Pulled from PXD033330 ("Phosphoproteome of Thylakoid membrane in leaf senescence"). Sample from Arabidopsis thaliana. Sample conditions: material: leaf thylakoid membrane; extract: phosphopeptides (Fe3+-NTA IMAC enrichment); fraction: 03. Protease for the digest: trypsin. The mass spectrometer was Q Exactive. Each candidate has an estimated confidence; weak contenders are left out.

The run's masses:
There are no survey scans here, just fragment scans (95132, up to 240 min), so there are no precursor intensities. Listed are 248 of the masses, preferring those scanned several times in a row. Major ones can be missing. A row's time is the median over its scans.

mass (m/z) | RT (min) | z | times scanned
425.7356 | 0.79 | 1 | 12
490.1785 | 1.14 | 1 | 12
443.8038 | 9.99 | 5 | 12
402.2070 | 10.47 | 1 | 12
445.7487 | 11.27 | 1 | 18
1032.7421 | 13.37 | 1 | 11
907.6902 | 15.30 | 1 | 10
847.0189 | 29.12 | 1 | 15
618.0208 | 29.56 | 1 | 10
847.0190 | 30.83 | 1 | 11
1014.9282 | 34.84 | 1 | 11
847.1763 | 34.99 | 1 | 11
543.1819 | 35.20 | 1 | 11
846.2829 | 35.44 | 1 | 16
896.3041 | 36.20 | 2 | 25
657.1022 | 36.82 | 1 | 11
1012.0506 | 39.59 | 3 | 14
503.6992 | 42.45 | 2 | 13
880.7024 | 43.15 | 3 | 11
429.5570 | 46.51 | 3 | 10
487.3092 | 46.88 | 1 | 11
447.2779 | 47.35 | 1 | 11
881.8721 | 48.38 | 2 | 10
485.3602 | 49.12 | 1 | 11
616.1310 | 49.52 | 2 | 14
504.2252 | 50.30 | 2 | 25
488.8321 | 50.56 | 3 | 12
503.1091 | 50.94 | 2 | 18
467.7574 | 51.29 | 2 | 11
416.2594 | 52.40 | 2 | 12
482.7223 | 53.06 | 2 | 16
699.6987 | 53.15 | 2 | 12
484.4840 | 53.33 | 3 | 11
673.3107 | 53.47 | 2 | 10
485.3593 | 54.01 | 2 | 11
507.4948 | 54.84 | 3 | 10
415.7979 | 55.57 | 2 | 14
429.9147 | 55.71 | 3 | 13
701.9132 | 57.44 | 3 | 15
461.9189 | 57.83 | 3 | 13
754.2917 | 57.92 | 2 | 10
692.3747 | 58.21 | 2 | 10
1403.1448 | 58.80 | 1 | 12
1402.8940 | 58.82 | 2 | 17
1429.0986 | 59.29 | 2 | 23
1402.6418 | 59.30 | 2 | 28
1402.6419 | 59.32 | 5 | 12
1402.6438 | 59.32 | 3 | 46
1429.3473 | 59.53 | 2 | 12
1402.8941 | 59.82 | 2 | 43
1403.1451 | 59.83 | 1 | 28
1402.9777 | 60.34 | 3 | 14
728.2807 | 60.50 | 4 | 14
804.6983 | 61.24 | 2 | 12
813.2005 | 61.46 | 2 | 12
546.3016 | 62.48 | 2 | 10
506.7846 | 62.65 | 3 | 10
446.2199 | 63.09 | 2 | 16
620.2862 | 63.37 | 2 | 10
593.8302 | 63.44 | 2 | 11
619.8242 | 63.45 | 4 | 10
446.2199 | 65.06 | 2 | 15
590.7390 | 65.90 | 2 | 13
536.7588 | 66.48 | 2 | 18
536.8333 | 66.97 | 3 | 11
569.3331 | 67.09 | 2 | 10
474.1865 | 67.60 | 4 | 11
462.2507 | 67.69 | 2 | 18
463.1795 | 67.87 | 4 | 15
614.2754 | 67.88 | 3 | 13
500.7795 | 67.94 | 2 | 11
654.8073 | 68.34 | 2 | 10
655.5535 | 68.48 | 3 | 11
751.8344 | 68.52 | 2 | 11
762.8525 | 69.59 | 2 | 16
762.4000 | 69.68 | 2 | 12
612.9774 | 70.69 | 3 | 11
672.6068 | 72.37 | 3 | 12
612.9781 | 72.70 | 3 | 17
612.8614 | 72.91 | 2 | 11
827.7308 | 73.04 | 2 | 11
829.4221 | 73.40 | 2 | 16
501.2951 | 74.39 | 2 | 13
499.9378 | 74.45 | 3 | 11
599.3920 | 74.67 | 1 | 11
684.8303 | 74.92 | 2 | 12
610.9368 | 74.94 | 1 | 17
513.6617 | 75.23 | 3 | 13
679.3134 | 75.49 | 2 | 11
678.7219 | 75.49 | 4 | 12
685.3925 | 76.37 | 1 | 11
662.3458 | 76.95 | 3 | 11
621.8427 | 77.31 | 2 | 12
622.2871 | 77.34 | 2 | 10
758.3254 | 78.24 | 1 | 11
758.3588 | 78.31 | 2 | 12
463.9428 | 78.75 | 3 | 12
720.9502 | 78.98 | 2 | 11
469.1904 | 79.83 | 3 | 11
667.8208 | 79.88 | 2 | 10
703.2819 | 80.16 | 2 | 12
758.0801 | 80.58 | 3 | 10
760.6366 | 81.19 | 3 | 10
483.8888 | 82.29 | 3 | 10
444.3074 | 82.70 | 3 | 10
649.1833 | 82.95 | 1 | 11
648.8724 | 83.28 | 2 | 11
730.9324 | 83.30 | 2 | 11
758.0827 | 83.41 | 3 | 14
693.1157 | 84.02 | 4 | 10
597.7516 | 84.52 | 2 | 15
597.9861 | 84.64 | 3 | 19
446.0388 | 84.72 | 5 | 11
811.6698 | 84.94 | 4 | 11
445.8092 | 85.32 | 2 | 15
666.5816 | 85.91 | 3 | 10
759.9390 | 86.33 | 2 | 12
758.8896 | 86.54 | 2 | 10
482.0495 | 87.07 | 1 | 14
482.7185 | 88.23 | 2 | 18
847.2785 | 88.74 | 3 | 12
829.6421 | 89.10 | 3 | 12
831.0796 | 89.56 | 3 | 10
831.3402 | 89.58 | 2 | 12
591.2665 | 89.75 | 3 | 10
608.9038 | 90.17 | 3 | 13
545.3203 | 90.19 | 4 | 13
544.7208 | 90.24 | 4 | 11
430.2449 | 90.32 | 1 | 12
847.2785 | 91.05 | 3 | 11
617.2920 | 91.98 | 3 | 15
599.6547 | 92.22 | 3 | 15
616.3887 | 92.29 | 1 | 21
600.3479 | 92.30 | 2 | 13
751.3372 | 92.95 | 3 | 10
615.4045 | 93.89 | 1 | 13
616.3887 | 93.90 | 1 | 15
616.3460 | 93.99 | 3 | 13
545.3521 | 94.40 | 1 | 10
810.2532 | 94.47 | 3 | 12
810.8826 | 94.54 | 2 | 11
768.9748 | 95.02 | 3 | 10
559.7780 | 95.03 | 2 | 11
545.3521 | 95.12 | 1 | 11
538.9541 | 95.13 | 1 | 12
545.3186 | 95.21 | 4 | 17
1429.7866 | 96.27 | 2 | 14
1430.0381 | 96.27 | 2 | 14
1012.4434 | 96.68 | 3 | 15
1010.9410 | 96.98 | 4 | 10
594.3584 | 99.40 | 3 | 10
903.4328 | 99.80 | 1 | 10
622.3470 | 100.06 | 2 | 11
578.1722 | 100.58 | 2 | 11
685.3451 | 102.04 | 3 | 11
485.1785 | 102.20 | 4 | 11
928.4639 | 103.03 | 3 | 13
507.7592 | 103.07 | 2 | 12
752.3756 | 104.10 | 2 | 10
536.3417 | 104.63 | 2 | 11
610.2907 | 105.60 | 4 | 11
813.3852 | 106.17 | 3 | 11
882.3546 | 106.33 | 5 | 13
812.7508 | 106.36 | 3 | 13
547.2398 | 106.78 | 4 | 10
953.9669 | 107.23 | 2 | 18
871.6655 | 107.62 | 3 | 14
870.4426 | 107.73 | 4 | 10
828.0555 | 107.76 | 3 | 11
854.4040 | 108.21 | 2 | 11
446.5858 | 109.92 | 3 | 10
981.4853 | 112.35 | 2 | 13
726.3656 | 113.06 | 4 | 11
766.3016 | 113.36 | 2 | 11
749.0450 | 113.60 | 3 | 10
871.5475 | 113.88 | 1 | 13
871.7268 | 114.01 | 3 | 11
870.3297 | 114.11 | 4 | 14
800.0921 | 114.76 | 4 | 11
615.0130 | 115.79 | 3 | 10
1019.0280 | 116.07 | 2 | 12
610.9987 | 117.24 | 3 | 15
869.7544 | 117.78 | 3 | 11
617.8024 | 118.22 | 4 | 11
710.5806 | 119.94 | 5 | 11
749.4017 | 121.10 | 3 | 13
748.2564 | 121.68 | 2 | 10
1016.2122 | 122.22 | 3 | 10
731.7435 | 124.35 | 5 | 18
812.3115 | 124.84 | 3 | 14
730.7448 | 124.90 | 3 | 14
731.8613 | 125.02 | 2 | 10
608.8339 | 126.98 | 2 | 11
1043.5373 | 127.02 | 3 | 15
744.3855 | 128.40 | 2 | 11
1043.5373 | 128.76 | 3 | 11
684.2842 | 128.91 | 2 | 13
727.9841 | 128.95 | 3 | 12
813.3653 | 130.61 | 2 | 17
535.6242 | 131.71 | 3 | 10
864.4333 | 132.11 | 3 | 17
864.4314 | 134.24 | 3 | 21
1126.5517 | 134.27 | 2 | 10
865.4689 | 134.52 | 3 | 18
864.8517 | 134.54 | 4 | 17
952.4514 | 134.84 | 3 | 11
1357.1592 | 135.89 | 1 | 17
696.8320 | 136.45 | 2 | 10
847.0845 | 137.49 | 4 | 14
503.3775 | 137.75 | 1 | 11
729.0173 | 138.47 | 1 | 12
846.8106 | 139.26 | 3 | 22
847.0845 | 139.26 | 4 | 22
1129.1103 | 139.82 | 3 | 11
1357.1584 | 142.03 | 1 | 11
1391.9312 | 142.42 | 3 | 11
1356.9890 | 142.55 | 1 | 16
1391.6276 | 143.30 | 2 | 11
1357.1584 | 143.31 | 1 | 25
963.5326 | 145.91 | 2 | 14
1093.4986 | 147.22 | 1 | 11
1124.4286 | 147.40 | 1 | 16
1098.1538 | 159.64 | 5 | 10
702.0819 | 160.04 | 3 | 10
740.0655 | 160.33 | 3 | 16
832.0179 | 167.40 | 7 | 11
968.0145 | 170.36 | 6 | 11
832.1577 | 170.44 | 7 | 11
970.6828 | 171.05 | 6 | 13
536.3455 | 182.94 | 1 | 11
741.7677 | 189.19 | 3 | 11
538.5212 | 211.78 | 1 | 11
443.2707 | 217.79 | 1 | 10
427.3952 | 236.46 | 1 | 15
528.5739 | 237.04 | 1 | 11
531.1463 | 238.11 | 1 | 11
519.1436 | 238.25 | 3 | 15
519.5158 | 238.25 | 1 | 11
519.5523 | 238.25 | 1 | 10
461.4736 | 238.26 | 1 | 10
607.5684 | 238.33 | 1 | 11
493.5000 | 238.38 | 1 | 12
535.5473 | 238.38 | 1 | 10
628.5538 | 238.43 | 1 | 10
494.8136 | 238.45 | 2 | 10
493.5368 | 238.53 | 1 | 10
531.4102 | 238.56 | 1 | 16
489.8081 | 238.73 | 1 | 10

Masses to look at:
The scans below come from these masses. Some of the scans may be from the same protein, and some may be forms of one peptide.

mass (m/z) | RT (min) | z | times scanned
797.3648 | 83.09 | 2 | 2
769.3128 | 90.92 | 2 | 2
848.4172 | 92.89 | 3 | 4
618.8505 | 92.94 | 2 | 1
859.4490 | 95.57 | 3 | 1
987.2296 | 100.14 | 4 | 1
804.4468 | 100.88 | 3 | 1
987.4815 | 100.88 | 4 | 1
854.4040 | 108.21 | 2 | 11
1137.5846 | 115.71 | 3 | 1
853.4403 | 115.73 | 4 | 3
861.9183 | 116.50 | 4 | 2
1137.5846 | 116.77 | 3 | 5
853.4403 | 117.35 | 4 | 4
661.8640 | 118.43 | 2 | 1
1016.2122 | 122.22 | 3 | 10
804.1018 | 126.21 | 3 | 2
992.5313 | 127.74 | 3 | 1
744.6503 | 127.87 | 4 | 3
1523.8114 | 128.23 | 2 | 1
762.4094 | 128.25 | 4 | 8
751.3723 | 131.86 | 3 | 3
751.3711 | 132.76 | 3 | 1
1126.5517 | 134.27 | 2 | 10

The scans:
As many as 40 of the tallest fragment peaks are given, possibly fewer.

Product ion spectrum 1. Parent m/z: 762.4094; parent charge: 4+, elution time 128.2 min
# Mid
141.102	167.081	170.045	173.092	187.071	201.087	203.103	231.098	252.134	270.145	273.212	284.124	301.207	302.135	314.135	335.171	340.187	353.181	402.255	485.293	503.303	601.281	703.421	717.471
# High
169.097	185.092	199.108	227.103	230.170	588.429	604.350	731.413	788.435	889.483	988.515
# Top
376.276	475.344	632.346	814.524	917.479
Peptide call: [+229.1629]-ATTEVGEAPATTTEAETTELPEIVK[+229.1629] [confident]
From: Protein CURVATURE THYLAKOID 1B, chloroplastic (CURT1B, Q8LCA1)
Assigned peaks:
  376.28 y1
  475.34 y2
  588.43 y3
  717.47 y4
  814.52 y5
  301.21 b1
  402.26 b2
  503.30 b3
  632.35 b4
  731.41 b5
  788.44 b6
  917.48 b7
  988.52 b8
  485.29 b3-H2O
  273.21 a1
  604.35 a4
  703.42 a5
  889.48 a7
  141.10 int(AP-CO)
  169.10 int(AP)
  173.09 int(AT)
  185.09 int(TT-H2O)
  187.07 int(GE)
  199.11 int(PE-CO)
  201.09 int(EA)
  203.10 int(TT)
  227.10 int(PE)
  231.10 int(TE)
  252.13 int(PAT-H2O)
  270.15 int(PAT)
  284.12 int(TEA-H2O)
  302.14 int(TEA)
  340.19 int(ELP)
  601.28 int(PATTTE)
  230.17 tag ion

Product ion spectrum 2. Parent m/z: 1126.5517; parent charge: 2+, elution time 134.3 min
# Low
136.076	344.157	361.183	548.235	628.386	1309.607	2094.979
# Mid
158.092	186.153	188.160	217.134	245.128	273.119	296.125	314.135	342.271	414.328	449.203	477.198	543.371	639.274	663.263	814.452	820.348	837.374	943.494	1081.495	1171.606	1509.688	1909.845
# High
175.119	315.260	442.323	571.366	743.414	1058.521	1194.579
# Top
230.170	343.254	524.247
Peptide call: [+229.1629]-IVEGDAEDLPFPTDYADR [confident]
From: 2-methyl-6-phytyl-1,4-hydroquinone methyltransferase, chloroplastic (VTE3, Q9LY74)
Assigned peaks:
  175.12 y1
  361.18 y3
  524.25 y4
  639.27 y5
  837.37 y7
  1081.50 y9
  1194.58 y10
  1309.61 y11
  1509.69 y13
  1909.85 y17
  343.25 b1
  442.32 b2
  571.37 b3
  628.39 b4
  743.41 b5
  814.45 b6
  943.49 b7
  1058.52 b8
  1171.61 b9
  158.09 y1-NH3
  273.12 y2-NH3
  344.16 y3-NH3
  820.35 y7-NH3
  315.26 a1
  414.33 a2
  543.37 a3
  217.13 int(PF-CO)
  245.13 int(PF)
  296.13 int(PTD-H2O)
  314.14 int(PTD)
  477.20 int(PTDY)
  548.24 int(PTDYA)
  663.26 int(PTDYAD)
  136.08 imm. Y
  230.17 tag ion

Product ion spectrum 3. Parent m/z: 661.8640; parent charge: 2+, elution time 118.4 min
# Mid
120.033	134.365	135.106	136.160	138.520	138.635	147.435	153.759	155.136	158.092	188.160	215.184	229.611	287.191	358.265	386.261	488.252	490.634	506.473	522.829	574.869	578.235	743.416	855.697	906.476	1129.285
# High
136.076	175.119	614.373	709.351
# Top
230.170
Peptide call: [+229.1629]-GVIDEYLER [confident]
From: Photosystem I reaction center subunit N, chloroplastic (PSAN, P49107)
Assigned peaks:
  175.12 y1
  709.35 y5
  287.19 b1
  386.26 b2
  614.37 b4
  743.42 b5
  906.48 b6
  158.09 y1-NH3
  358.27 a2
  136.08 imm. Y
  230.17 tag ion

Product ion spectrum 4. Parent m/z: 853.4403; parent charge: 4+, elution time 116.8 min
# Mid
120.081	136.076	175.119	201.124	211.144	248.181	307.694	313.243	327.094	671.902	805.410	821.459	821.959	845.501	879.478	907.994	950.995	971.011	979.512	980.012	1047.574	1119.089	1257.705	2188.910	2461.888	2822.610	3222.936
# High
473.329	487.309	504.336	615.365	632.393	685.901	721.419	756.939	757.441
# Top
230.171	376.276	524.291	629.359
Peptide call: [+229.1629]-ESEK[+229.1629]DPLIAAEN[+0.9840]GS[+79.9663]GVLSDGGGGVQQK[+229.1629] [likely]
From: UDP-xylose transporter 3 (UXT3, Q8RXL8), if the peptide is right
Assigned peaks:
  376.28 y1
  504.34 y2
  632.39 y3
  845.50 y6
  1047.57 b5
  524.29 b5(2+)
  1257.71 b7
  629.36 b7(2+)
  685.90 b8(2+)
  721.42 b9(2+)
  756.94 b10(2+)
  821.46 b11(2+)
  487.31 y2-NH3
  615.37 y3-NH3
  201.12 int(LS)
  211.14 int(PL)
  230.17 tag ion
  757.44 b10(2+)+i

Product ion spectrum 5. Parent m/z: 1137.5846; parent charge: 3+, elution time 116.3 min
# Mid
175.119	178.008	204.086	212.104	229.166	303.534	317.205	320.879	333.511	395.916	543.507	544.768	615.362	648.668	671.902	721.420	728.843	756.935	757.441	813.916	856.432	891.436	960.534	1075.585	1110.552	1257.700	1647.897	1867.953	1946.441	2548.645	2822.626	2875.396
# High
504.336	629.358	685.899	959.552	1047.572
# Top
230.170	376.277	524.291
Peptide call: [+229.1629]-ESEK[+229.1629]DPLIAAEN[+0.9840]GS[+79.9663]GVLSDGGGGVQQK[+229.1629] [likely]
From: UDP-xylose transporter 3 (UXT3, Q8RXL8), if the peptide is right
Assigned peaks:
  376.28 y1
  504.34 y2
  959.55 y8
  1047.57 b5
  524.29 b5(2+)
  1257.70 b7
  629.36 b7(2+)
  685.90 b8(2+)
  721.42 b9(2+)
  756.94 b10(2+)
  615.36 y3-NH3
  230.17 tag ion
  757.44 b10(2+)+i

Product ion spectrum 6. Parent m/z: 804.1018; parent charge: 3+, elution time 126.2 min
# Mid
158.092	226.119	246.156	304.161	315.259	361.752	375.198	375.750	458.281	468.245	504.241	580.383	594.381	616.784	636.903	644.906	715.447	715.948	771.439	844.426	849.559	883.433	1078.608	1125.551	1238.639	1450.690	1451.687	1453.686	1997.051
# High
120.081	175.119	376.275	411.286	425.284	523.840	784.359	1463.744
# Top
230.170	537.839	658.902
Peptide call: [+229.1629]-YK[+229.1629]VPQLEIVPNS[+79.9663]AEER [confident]
From: Alpha-S1-casein (CSN1S1, P02662, Bos taurus), a common contaminant
Assigned peaks:
  175.12 y1
  304.16 y2
  504.24 y4
  375.75 b2(2+)
  849.56 b3
  425.28 b3(2+)
  537.84 b5(2+)
  594.38 b6(2+)
  658.90 b7(2+)
  715.45 b8(2+)
  158.09 y1-NH3
  784.36 y7-H3PO4
  883.43 y8-H3PO4
  1125.55 y10-H3PO4
  1238.64 y11-H3PO4
  1463.74 y13-H3PO4
  771.44 precursor-H3PO4(3+)
  226.12 int(PQ)
  468.25 int(PQLE)
  230.17 tag ion
  715.95 b8(2+)+i

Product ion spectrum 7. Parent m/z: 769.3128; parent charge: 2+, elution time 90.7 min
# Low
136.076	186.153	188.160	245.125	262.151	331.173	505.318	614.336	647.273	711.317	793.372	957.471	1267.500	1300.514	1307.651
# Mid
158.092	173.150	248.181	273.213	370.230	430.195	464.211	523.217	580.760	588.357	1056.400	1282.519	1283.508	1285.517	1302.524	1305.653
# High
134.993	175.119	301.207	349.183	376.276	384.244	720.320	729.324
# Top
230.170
Peptide call: unidentified

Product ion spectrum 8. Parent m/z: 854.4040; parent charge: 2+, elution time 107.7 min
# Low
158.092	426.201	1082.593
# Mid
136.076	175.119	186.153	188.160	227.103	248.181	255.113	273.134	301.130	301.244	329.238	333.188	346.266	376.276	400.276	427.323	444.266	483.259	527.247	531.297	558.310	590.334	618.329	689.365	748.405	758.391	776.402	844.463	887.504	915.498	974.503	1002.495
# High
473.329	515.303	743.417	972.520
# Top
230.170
Peptide call: [+229.1629]-GLDIDTAGHHYT[+79.9663]V [possible]; or [+229.1629]-GLDIDTAGHHY[+79.9663]TV [possible]
These differ only in where the modification sits.
From: ATPase 1, plasma membrane-type (AHA1, P20649)
Assigned peaks (top candidate):
  400.28 b2
  515.30 b3
  743.42 b5
  844.46 b6
  915.50 b7
  972.52 b8
  887.50 a7
  136.08 imm. Y
  230.17 tag ion

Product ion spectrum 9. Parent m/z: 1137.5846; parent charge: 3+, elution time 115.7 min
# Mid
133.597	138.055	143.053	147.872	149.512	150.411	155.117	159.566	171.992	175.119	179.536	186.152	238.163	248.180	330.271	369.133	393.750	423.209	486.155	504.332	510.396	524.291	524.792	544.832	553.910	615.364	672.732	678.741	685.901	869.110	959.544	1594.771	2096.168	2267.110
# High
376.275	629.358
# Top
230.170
Peptide call: [+229.1629]-ESEK[+229.1629]DPLIAAEN[+0.9840]GS[+79.9663]GVLSDGGGGVQQK[+229.1629] [probable]
From: UDP-xylose transporter 3 (UXT3, Q8RXL8)
Assigned peaks:
  376.28 y1
  504.33 y2
  959.54 y8
  2267.11 y21
  524.29 b5(2+)
  629.36 b7(2+)
  685.90 b8(2+)
  615.36 y3-NH3
  230.17 tag ion
  524.79 b5(2+)+i

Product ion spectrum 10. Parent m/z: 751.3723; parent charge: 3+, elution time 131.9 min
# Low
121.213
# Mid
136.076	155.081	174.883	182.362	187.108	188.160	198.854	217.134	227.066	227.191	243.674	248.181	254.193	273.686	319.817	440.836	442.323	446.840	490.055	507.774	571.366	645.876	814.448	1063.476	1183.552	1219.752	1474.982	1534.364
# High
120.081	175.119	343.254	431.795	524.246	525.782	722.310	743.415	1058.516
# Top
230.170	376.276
Same neutral mass as scan 2, in a different charge state, but 2 min earlier. Recurring here: scan 2's b1, b2, b3, b5, b6, b8, y1 and y4.
Peptide call: [+229.1629]-IVEGDAEDLPFPTDYADR [probable]
From: 2-methyl-6-phytyl-1,4-hydroquinone methyltransferase, chloroplastic (VTE3, Q9LY74)
Assigned peaks:
  175.12 y1
  524.25 y4
  343.25 b1
  442.32 b2
  571.37 b3
  743.42 b5
  814.45 b6
  1058.52 b8
  722.31 y6-H2O
  1063.48 y9-H2O
  120.08 imm. F
  136.08 imm. Y
  230.17 tag ion

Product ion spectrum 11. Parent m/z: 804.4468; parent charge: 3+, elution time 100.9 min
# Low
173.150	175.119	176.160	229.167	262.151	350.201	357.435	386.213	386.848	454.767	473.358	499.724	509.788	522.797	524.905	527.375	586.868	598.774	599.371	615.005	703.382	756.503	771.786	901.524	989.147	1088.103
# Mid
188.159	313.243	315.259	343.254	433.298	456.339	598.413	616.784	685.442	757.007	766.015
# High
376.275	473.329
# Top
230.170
Peptide call: [+229.1629]-ILAASSSQEPSNK[+229.1629]S[+79.9663]PK[+229.1629] [probable]; or [+229.1629]-ILAASSSQEPS[+79.9663]NK[+229.1629]SPK[+229.1629] [unlikely]
These differ only in where the modification sits.
From: Conserved oligomeric Golgi complex subunit 8 (COG8, Q84K25)
Assigned peaks (top candidate):
  376.28 y1
  473.33 y2
  343.25 b1
  456.34 b2
  527.38 b3
  598.41 b4
  685.44 b5
  599.37 y7-H3PO4(2+)
  315.26 a1
  771.79 precursor-H3PO4(3+)
  230.17 tag ion

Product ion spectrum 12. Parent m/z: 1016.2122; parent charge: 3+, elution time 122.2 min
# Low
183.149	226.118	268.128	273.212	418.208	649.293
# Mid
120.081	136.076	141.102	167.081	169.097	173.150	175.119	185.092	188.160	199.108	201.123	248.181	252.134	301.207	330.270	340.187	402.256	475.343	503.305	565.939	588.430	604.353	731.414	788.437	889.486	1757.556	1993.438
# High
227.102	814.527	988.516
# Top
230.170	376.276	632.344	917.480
The same neutral mass as scan 1, in a different charge state, but 6 min earlier. Shared peaks include scan 1's b5, b6, b7, b8, y1, y2, y3 and y5.
Peptide call: [+229.1629]-ATTEVGEAPATTTEAETTELPEIVK[+229.1629] [confident]
From: Protein CURVATURE THYLAKOID 1B, chloroplastic (CURT1B, Q8LCA1)
Assigned peaks:
  376.28 y1
  475.34 y2
  588.43 y3
  814.53 y5
  301.21 b1
  402.26 b2
  503.31 b3
  632.34 b4
  731.41 b5
  788.44 b6
  917.48 b7
  988.52 b8
  273.21 a1
  604.35 a4
  889.49 a7
  141.10 int(AP-CO)
  169.10 int(AP)
  199.11 int(PE-CO)
  227.10 int(PE)
  340.19 int(ELP)
  230.17 tag ion

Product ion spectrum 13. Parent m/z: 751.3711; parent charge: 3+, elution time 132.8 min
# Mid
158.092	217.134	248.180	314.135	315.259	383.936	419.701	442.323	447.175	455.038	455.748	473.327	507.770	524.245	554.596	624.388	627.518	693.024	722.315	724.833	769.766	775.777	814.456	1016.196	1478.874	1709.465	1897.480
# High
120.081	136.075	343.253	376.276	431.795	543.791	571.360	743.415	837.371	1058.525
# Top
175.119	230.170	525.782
Same neutral mass as scan 2, in a different charge state, but 2 min earlier. Shared peaks include that scan's b2, b3, b5, b6, b8, y1, y4 and y7.
Peptide call: [+229.1629]-IVEGDAEDLPFPTDYADR [confident]
From: 2-methyl-6-phytyl-1,4-hydroquinone methyltransferase, chloroplastic (VTE3, Q9LY74)
Assigned peaks:
  175.12 y1
  524.25 y4
  837.37 y7
  343.25 b1
  442.32 b2
  571.36 b3
  743.42 b5
  814.46 b6
  1058.53 b8
  158.09 y1-NH3
  722.32 y6-H2O
  315.26 a1
  314.14 int(PTD)
  120.08 imm. F
  136.08 imm. Y
  230.17 tag ion

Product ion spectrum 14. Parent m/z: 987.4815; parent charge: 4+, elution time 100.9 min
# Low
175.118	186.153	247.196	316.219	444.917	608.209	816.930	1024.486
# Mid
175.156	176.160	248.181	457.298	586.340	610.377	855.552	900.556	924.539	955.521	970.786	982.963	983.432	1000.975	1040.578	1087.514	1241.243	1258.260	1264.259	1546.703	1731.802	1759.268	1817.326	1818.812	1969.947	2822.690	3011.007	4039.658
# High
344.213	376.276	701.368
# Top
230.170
Peptide call: [+229.1629]-NIEDEQETSK[+229.1629]AENN[+0.9840]ETERESDDSNLSFK[+229.1629] [likely]; or [+229.1629]-NIEDEQETSK[+229.1629]AEN[+0.9840]NETERESDDSNLSFK[+229.1629] [unlikely]; or [+229.1629]-NIEDEQETSK[+229.1629]AENNETERESDDSNLSFK[+229.1629] at M+1 [unlikely]
Deamidation and a 13C precursor both add about 1 Da.
From: NAD(P)H-quinone oxidoreductase subunit S, chloroplastic (ndhS, Q9T0A4)
Assigned peaks (top candidate):
  376.28 y1
  610.38 y3
  924.54 y6
  1000.98 y15(2+)
  344.21 b1
  457.30 b2
  586.34 b3
  701.37 b4
  1087.51 b7
  816.93 b10(2+)
  1546.70 b23-H2O(2+)
  316.22 a1
  230.17 tag ion

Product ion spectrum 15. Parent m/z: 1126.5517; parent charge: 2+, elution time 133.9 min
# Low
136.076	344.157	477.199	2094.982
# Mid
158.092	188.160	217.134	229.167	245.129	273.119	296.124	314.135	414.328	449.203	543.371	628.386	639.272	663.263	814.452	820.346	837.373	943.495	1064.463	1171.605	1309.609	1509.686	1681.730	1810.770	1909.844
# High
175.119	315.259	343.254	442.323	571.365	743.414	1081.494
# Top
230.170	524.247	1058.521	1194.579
The same precursor as scan 2 and at about the same time. The peaks in common include scan 2's y4, y5, y7, y9, y10, y11, y13 and y17.
Peptide call: [+229.1629]-IVEGDAEDLPFPTDYADR [confident]
From: 2-methyl-6-phytyl-1,4-hydroquinone methyltransferase, chloroplastic (VTE3, Q9LY74)
Assigned peaks:
  175.12 y1
  524.25 y4
  639.27 y5
  837.37 y7
  1081.49 y9
  1194.58 y10
  1309.61 y11
  1509.69 y13
  1681.73 y15
  1810.77 y16
  1909.84 y17
  343.25 b1
  442.32 b2
  571.37 b3
  628.39 b4
  743.41 b5
  814.45 b6
  943.50 b7
  1058.52 b8
  1171.61 b9
  158.09 y1-NH3
  273.12 y2-NH3
  344.16 y3-NH3
  820.35 y7-NH3
  1064.46 y9-NH3
  315.26 a1
  414.33 a2
  543.37 a3
  217.13 int(PF-CO)
  245.13 int(PF)
  296.12 int(PTD-H2O)
  314.14 int(PTD)
  477.20 int(PTDY)
  663.26 int(PTDYAD)
  136.08 imm. Y
  230.17 tag ion

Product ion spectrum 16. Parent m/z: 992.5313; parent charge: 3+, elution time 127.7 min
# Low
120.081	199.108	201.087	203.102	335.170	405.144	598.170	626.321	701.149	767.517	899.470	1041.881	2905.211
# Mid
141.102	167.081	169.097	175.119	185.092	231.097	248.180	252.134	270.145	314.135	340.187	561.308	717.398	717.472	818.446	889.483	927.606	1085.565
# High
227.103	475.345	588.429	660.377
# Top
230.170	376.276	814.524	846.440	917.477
Relative to scan 1, this peptide measures about 71.04 Da lighter. Recurring here: scan 1's y1, y2, y3, y4 and y5. Shifted by that mass: that scan's b4 to 561.31 (b3 here), b5 to 660.38 (b4 here), b6 to 717.40 (b5 here), b7 to 846.44 (b6 here), b8 to 917.48 (b7 here).
Peptide call: [+229.1629]-TTEVGEAPATTTEAETTELPEIVK[+229.1629] [confident]
From: Protein CURVATURE THYLAKOID 1B, chloroplastic (CURT1B, Q8LCA1)
Assigned peaks:
  376.28 y1
  475.35 y2
  588.43 y3
  717.47 y4
  814.52 y5
  927.61 y6
  561.31 b3
  660.38 b4
  717.40 b5
  846.44 b6
  917.48 b7
  1085.57 b9
  899.47 b7-H2O
  818.45 a6
  889.48 a7
  141.10 int(AP-CO)
  169.10 int(AP)
  185.09 int(TT-H2O)
  199.11 int(PE-CO)
  201.09 int(EA)
  203.10 int(TT)
  227.10 int(PE)
  231.10 int(TE)
  252.13 int(PAT-H2O)
  270.15 int(PAT)
  340.19 int(ELP)
  230.17 tag ion

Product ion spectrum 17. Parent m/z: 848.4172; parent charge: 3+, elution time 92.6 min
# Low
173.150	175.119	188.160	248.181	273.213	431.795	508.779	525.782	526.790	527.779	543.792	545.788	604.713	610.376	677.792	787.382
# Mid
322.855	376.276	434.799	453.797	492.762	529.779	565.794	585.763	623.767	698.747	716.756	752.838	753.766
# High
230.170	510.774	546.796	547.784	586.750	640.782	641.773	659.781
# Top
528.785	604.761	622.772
Peptide call: [+229.1629]-AENNETERESDDSNLSFK[+229.1629] [possible]
From: NAD(P)H-quinone oxidoreductase subunit S, chloroplastic (ndhS, Q9T0A4), if the peptide is right
Assigned peaks:
  376.28 y1
  610.38 y3
  787.38 b5
  752.84 b11(2+)
  273.21 a1
  230.17 tag ion

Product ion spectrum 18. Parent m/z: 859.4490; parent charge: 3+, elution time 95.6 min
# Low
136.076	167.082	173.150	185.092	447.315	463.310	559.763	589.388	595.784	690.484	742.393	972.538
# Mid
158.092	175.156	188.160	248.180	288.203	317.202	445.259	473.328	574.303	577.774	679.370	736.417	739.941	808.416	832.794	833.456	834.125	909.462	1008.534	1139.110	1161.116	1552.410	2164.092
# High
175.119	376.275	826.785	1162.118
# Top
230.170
Peptide call: [+229.1629]-SQEVS[+79.9663]EEK[+229.1629]IVTTTATTSAR [confident]
From: Uncharacterized protein T2O9.90 (T2O9.90, Q9M1D2)
Assigned peaks:
  175.12 y1
  808.42 y8
  909.46 y9
  1008.53 y10
  739.94 y12(2+)
  317.20 b1
  445.26 b2
  574.30 b3
  158.09 y1-NH3
  742.39 b5-H3PO4
  679.37 b8-H3PO4(2+)
  972.54 b14-H3PO4(2+)
  826.79 precursor-H3PO4(3+)
  230.17 tag ion

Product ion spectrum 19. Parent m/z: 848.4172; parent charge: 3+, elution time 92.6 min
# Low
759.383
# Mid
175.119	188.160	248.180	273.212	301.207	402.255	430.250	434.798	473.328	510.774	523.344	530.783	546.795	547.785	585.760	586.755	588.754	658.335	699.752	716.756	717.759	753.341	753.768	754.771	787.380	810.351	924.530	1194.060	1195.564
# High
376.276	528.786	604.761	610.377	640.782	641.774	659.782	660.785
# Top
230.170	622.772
Peptide call: [+229.1629]-AENNETERESDDSNLSFK[+229.1629] [probable]
From: NAD(P)H-quinone oxidoreductase subunit S, chloroplastic (ndhS, Q9T0A4)
Assigned peaks:
  376.28 y1
  523.34 y2
  610.38 y3
  924.53 y6
  301.21 b1
  430.25 b2
  658.34 b4
  787.38 b5
  810.35 b12(2+)
  273.21 a1
  402.26 a2
  759.38 a5
  230.17 tag ion

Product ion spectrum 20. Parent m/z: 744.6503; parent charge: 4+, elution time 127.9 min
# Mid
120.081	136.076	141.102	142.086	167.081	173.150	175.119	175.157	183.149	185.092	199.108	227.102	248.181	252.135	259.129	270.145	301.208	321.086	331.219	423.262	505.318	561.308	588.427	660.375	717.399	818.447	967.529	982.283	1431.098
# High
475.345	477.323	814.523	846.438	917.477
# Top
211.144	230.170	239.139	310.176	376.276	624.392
Same neutral mass as scan 16, in a different charge state and at about the same time. The peaks in common include scan 16's b4, b5, b6, b7, y1, y2, y3 and y5.
Peptide call: [+229.1629]-TTEVGEAPATTTEAETTELPEIVK[+229.1629] [probable]
From: Protein CURVATURE THYLAKOID 1B, chloroplastic (CURT1B, Q8LCA1)
Assigned peaks:
  376.28 y1
  475.35 y2
  588.43 y3
  814.52 y5
  331.22 b1
  561.31 b3
  660.38 b4
  717.40 b5
  846.44 b6
  917.48 b7
  818.45 a6
  252.14 int(PAT-H2O)
  270.15 int(PAT)
  230.17 tag ion

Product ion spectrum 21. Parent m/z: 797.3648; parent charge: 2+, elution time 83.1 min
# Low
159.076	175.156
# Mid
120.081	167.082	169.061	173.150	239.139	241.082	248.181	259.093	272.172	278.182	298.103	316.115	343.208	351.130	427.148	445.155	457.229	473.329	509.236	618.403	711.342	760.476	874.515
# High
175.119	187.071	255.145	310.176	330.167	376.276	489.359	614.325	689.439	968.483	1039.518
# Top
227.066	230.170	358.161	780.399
Peptide call: [+42.0106]-SDLVATSPS[+79.9663]PSSAPR [probable]; or [+42.0106]-SDLVATS[+79.9663]PSPSSAPR [unlikely]; or [+42.0106]-SDLVAT[+79.9663]SPSPSSAPR [unlikely]
These differ only in where the modification sits.
From: Conserved oligomeric Golgi complex subunit 2 (COG2, F4JRR1)
Assigned peaks (top candidate):
  175.12 y1
  272.17 y2
  343.21 y3
  614.33 y6
  358.16 b3
  457.23 b4
  255.15 y2-NH3
  780.40 y8-H3PO4
  968.48 y10-H3PO4
  1039.52 y11-H3PO4
  227.07 b2-H2O
  330.17 a3
  159.08 int(SA)

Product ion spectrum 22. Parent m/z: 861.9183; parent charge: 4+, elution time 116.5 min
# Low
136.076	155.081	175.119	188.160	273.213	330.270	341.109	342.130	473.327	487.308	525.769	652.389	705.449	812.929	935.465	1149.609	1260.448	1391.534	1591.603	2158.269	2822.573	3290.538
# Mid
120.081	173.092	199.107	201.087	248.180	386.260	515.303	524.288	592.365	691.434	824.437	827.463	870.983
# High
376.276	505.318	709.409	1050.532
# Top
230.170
Peptide call: AENNETERESDDSNLSFK[+229.1629]VPEDGFEK[+229.1629] [probable]
From: NAD(P)H-quinone oxidoreductase subunit S, chloroplastic (ndhS, Q9T0A4)
Assigned peaks:
  376.28 y1
  505.32 y2
  652.39 y3
  709.41 y4
  824.44 y5
  1050.53 y7
  525.77 y7(2+)
  1149.61 y8
  827.46 y10(2+)
  870.98 y11(2+)
  201.09 b2
  1591.60 b14
  487.31 y2-H2O
  935.47 y6-H2O
  173.09 a2
  342.13 int(PED)
  592.37 int(SFK[+229.1629])
  691.43 int(SFK[+229.1629]V)
  705.45 int(LSFK[+229.1629])
  120.08 imm. F
  230.17 tag ion

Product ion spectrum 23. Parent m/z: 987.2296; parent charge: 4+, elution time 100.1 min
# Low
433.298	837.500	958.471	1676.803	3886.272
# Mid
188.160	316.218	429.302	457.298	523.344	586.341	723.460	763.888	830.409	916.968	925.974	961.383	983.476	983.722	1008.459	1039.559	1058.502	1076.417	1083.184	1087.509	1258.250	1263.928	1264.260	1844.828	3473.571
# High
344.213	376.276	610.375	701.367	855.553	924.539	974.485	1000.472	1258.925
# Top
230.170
Relative to scan 19, this peptide measures about 1402.66 Da heavier. Shared peaks include that scan's y1, y2, y3 and y6.
Peptide call: [+229.1629]-NIEDEQETSK[+229.1629]AENNETERESDDSNLSFK[+229.1629] [probable]
From: NAD(P)H-quinone oxidoreductase subunit S, chloroplastic (ndhS, Q9T0A4)
Assigned peaks:
  376.28 y1
  523.34 y2
  610.38 y3
  723.46 y4
  837.50 y5
  924.54 y6
  1039.56 y7
  763.89 y11(2+)
  1000.47 y15(2+)
  344.21 b1
  457.30 b2
  586.34 b3
  701.37 b4
  830.41 b5
  958.47 b6
  1087.51 b7
  916.97 b12(2+)
  316.22 a1
  429.30 a2
  230.17 tag ion

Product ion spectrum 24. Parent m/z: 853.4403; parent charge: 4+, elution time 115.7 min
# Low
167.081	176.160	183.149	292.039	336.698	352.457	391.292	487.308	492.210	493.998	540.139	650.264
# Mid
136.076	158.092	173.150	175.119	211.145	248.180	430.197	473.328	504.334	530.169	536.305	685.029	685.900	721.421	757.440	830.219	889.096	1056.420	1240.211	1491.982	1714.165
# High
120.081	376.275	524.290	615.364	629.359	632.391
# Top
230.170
Same neutral mass as scan 9, in a different charge state and at about the same time. Recurring here: scan 9's b5(2+), b7(2+), b8(2+), y1 and y2.
Peptide call: [+229.1629]-ESEK[+229.1629]DPLIAAEN[+0.9840]GS[+79.9663]GVLSDGGGGVQQK[+229.1629] [probable]
From: UDP-xylose transporter 3 (UXT3, Q8RXL8)
Assigned peaks:
  376.28 y1
  504.33 y2
  632.39 y3
  524.29 b5(2+)
  629.36 b7(2+)
  685.90 b8(2+)
  721.42 b9(2+)
  487.31 y2-NH3
  615.36 y3-NH3
  230.17 tag ion

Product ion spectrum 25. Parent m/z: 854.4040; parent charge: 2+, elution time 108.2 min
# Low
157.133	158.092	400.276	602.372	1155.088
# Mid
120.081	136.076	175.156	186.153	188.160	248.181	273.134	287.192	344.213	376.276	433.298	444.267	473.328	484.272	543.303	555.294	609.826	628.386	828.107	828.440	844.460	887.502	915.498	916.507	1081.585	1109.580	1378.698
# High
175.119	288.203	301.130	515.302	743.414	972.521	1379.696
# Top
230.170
Peptide call: [+229.1629]-GLDIDTAGHHY[+79.9663]TV [possible]; or [+229.1629]-GLDIDTAGHHYT[+79.9663]V [possible]
These differ only in where the modification sits.
From: ATPase 1, plasma membrane-type (AHA1, P20649)
Assigned peaks (top candidate):
  287.19 b1
  400.28 b2
  515.30 b3
  628.39 b4
  743.41 b5
  844.46 b6
  915.50 b7
  972.52 b8
  1109.58 b9
  555.29 b9(2+)
  887.50 a7
  1081.59 a9
  136.08 imm. Y
  230.17 tag ion

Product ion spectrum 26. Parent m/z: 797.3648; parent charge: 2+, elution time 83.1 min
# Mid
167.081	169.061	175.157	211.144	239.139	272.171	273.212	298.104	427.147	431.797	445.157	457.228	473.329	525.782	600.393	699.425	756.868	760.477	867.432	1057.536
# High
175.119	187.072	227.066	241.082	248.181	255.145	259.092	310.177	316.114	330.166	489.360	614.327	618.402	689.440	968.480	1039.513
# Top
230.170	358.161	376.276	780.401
Same precursor as scan 21 and at about the same time. The peaks in common include that scan's b3, b4, y1, y2 and y6.
Peptide call: [+42.0106]-SDLVATSPS[+79.9663]PSSAPR [likely]; or [+42.0106]-SDLVATS[+79.9663]PSPSSAPR [unlikely]
These differ only in where the modification sits.
From: Conserved oligomeric Golgi complex subunit 2 (COG2, F4JRR1)
Assigned peaks (top candidate):
  175.12 y1
  272.17 y2
  614.33 y6
  358.16 b3
  457.23 b4
  255.15 y2-NH3
  780.40 y8-H3PO4
  867.43 y9-H3PO4
  968.48 y10-H3PO4
  1039.51 y11-H3PO4
  227.07 b2-H2O
  330.17 a3

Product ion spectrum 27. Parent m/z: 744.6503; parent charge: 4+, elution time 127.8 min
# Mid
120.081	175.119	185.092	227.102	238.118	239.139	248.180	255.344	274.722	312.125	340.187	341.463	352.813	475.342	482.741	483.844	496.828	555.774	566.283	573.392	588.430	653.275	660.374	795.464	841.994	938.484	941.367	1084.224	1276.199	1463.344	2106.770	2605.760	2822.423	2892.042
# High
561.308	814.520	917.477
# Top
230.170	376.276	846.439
The same precursor as scan 20 and at about the same time. The peaks in common include that scan's b3, b4, b6, b7, y1, y2, y3 and y5.
Peptide call: [+229.1629]-TTEVGEAPATTTEAETTELPEIVK[+229.1629] [probable]
From: Protein CURVATURE THYLAKOID 1B, chloroplastic (CURT1B, Q8LCA1)
Assigned peaks:
  376.28 y1
  475.34 y2
  588.43 y3
  814.52 y5
  561.31 b3
  660.37 b4
  846.44 b6
  917.48 b7
  340.19 int(ELP)
  230.17 tag ion

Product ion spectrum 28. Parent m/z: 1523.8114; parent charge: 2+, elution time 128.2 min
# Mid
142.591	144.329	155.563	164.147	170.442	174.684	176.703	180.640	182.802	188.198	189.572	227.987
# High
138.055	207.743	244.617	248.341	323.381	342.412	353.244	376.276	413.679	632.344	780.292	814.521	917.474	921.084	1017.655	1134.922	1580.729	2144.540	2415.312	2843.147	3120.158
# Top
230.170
Same neutral mass as scan 1, in a different charge state and at about the same time. Recurring here: scan 1's b4, b7, y1 and y5.
Peptide call: [+229.1629]-ATTEVGEAPATTTEAETTELPEIVK[+229.1629] [possible]
From: Protein CURVATURE THYLAKOID 1B, chloroplastic (CURT1B, Q8LCA1), if the peptide is right
Assigned peaks:
  376.28 y1
  814.52 y5
  632.34 b4
  917.47 b7
  230.17 tag ion

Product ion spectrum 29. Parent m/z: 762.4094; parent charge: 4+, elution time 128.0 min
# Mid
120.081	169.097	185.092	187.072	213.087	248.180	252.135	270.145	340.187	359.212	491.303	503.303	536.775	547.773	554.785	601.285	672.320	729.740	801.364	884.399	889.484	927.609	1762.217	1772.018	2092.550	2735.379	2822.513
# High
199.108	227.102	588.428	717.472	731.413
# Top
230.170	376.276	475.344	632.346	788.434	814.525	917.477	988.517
Same precursor as scan 1 and at about the same time. The peaks in common include scan 1's b6, b7, b8, y1, y2, y3, y4 and y5.
Peptide call: [+229.1629]-ATTEVGEAPATTTEAETTELPEIVK[+229.1629] [confident]
From: Protein CURVATURE THYLAKOID 1B, chloroplastic (CURT1B, Q8LCA1)
Assigned peaks:
  376.28 y1
  475.34 y2
  588.43 y3
  717.47 y4
  814.53 y5
  927.61 y6
  503.30 b3
  632.35 b4
  731.41 b5
  788.43 b6
  917.48 b7
  988.52 b8
  889.48 a7
  169.10 int(AP)
  187.07 int(GE)
  199.11 int(PE-CO)
  227.10 int(PE)
  252.14 int(PAT-H2O)
  270.15 int(PAT)
  340.19 int(ELP)
  601.29 int(PATTTE)
  230.17 tag ion

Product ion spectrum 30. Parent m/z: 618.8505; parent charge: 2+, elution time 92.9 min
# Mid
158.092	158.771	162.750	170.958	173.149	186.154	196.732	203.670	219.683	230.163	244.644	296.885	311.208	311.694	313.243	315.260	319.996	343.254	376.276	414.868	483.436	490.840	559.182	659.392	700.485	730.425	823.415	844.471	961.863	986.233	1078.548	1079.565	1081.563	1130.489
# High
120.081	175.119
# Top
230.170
Peptide call: [+229.1629]-LATSGANFAR [confident]
From: Photosystem I reaction center subunit N, chloroplastic (PSAN, P49107)
Assigned peaks:
  175.12 y1
  343.25 b1
  659.39 b5
  730.43 b6
  844.47 b7
  158.09 y1-NH3
  315.26 a1
  120.08 imm. F
  230.17 tag ion

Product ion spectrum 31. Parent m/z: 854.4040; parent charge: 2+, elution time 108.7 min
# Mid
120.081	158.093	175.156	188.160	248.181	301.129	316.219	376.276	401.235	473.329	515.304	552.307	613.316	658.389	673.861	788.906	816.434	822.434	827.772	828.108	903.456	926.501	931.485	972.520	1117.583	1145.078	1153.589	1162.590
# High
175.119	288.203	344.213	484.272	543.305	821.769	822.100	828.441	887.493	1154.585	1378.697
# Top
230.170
Peptide call: [+229.1629]-GLDIDTAGHHY[+79.9663]TV [unlikely]; or [+229.1629]-GLDIDTAGHHYT[+79.9663]V [unlikely]
These differ only in where the modification sits.
From: ATPase 1, plasma membrane-type (AHA1, P20649), if the peptide is right
Assigned peaks (top candidate):
  515.30 b3
  972.52 b8
  230.17 tag ion

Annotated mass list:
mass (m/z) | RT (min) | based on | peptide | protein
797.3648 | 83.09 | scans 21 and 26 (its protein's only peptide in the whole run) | [+42.0106]-SDLVATSPS[+79.9663]PSSAPR (site uncertain) | COG2 (rests on one peptide)
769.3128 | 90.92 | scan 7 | not assigned | -
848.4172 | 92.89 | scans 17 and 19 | [+229.1629]-AENNETERESDDSNLSFK[+229.1629] | ndhS
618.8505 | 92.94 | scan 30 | [+229.1629]-LATSGANFAR | PSAN
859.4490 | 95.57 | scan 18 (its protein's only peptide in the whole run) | [+229.1629]-SQEVS[+79.9663]EEK[+229.1629]IVTTTATTSAR | T2O9.90 (rests on one peptide)
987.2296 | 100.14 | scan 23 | [+229.1629]-NIEDEQETSK[+229.1629]AENNETERESDDSNLSFK[+229.1629] | ndhS
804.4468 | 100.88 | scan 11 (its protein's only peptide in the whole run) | [+229.1629]-ILAASSSQEPSNK[+229.1629]S[+79.9663]PK[+229.1629] (site uncertain) | COG8 (rests on one peptide)
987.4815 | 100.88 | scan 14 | [+229.1629]-NIEDEQETSK[+229.1629]AENN[+0.9840]ETERESDDSNLSFK[+229.1629] (uncertain) | ndhS
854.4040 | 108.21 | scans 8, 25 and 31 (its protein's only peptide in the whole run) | [+229.1629]-GLDIDTAGHHY[+79.9663]TV (site uncertain) | AHA1 (rests on one peptide)
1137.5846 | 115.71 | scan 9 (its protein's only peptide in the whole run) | [+229.1629]-ESEK[+229.1629]DPLIAAEN[+0.9840]GS[+79.9663]GVLSDGGGGVQQK[+229.1629] | UXT3 (rests on one peptide)
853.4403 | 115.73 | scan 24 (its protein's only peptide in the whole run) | [+229.1629]-ESEK[+229.1629]DPLIAAEN[+0.9840]GS[+79.9663]GVLSDGGGGVQQK[+229.1629] | UXT3 (rests on one peptide)
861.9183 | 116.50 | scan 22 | AENNETERESDDSNLSFK[+229.1629]VPEDGFEK[+229.1629] | ndhS
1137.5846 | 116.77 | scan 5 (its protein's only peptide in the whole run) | [+229.1629]-ESEK[+229.1629]DPLIAAEN[+0.9840]GS[+79.9663]GVLSDGGGGVQQK[+229.1629] (uncertain) | UXT3, if the peptide is right (rests on one peptide)
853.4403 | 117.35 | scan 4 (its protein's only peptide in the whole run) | [+229.1629]-ESEK[+229.1629]DPLIAAEN[+0.9840]GS[+79.9663]GVLSDGGGGVQQK[+229.1629] (uncertain) | UXT3, if the peptide is right (rests on one peptide)
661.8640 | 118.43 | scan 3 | [+229.1629]-GVIDEYLER | PSAN
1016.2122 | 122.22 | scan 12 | [+229.1629]-ATTEVGEAPATTTEAETTELPEIVK[+229.1629] | CURT1B
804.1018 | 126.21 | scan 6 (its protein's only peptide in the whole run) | [+229.1629]-YK[+229.1629]VPQLEIVPNS[+79.9663]AEER | CSN1S1 of Bos taurus, a contaminant (rests on one peptide)
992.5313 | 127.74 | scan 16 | [+229.1629]-TTEVGEAPATTTEAETTELPEIVK[+229.1629] | CURT1B
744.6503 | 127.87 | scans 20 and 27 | [+229.1629]-TTEVGEAPATTTEAETTELPEIVK[+229.1629] | CURT1B
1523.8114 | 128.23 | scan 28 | [+229.1629]-ATTEVGEAPATTTEAETTELPEIVK[+229.1629] (uncertain) | CURT1B, if the peptide is right
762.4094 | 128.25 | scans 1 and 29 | [+229.1629]-ATTEVGEAPATTTEAETTELPEIVK[+229.1629] | CURT1B
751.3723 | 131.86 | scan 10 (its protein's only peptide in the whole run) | [+229.1629]-IVEGDAEDLPFPTDYADR | VTE3 (rests on one peptide)
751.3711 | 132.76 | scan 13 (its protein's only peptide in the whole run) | [+229.1629]-IVEGDAEDLPFPTDYADR | VTE3 (rests on one peptide)
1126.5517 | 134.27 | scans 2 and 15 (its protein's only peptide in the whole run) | [+229.1629]-IVEGDAEDLPFPTDYADR | VTE3 (rests on one peptide)

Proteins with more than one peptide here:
- Scans 1, 12, 16, 20, 27 and 29: 2 peptides of Protein CURVATURE THYLAKOID 1B, chloroplastic (CURT1B, Q8LCA1). These scans cover residues 64-88 of its 174 residues. Scan 28 may belong here too.
- Scans 3 and 30: 2 peptides of Photosystem I reaction center subunit N, chloroplastic (PSAN, P49107). These scans cover residues 87-95 and 108-117 of its 171 residues.
- Scans 14, 19, 22 and 23: 3 peptides of NAD(P)H-quinone oxidoreductase subunit S, chloroplastic (ndhS, Q9T0A4). These scans cover residues 78-113 of its 250 residues. Scan 17 may belong here too.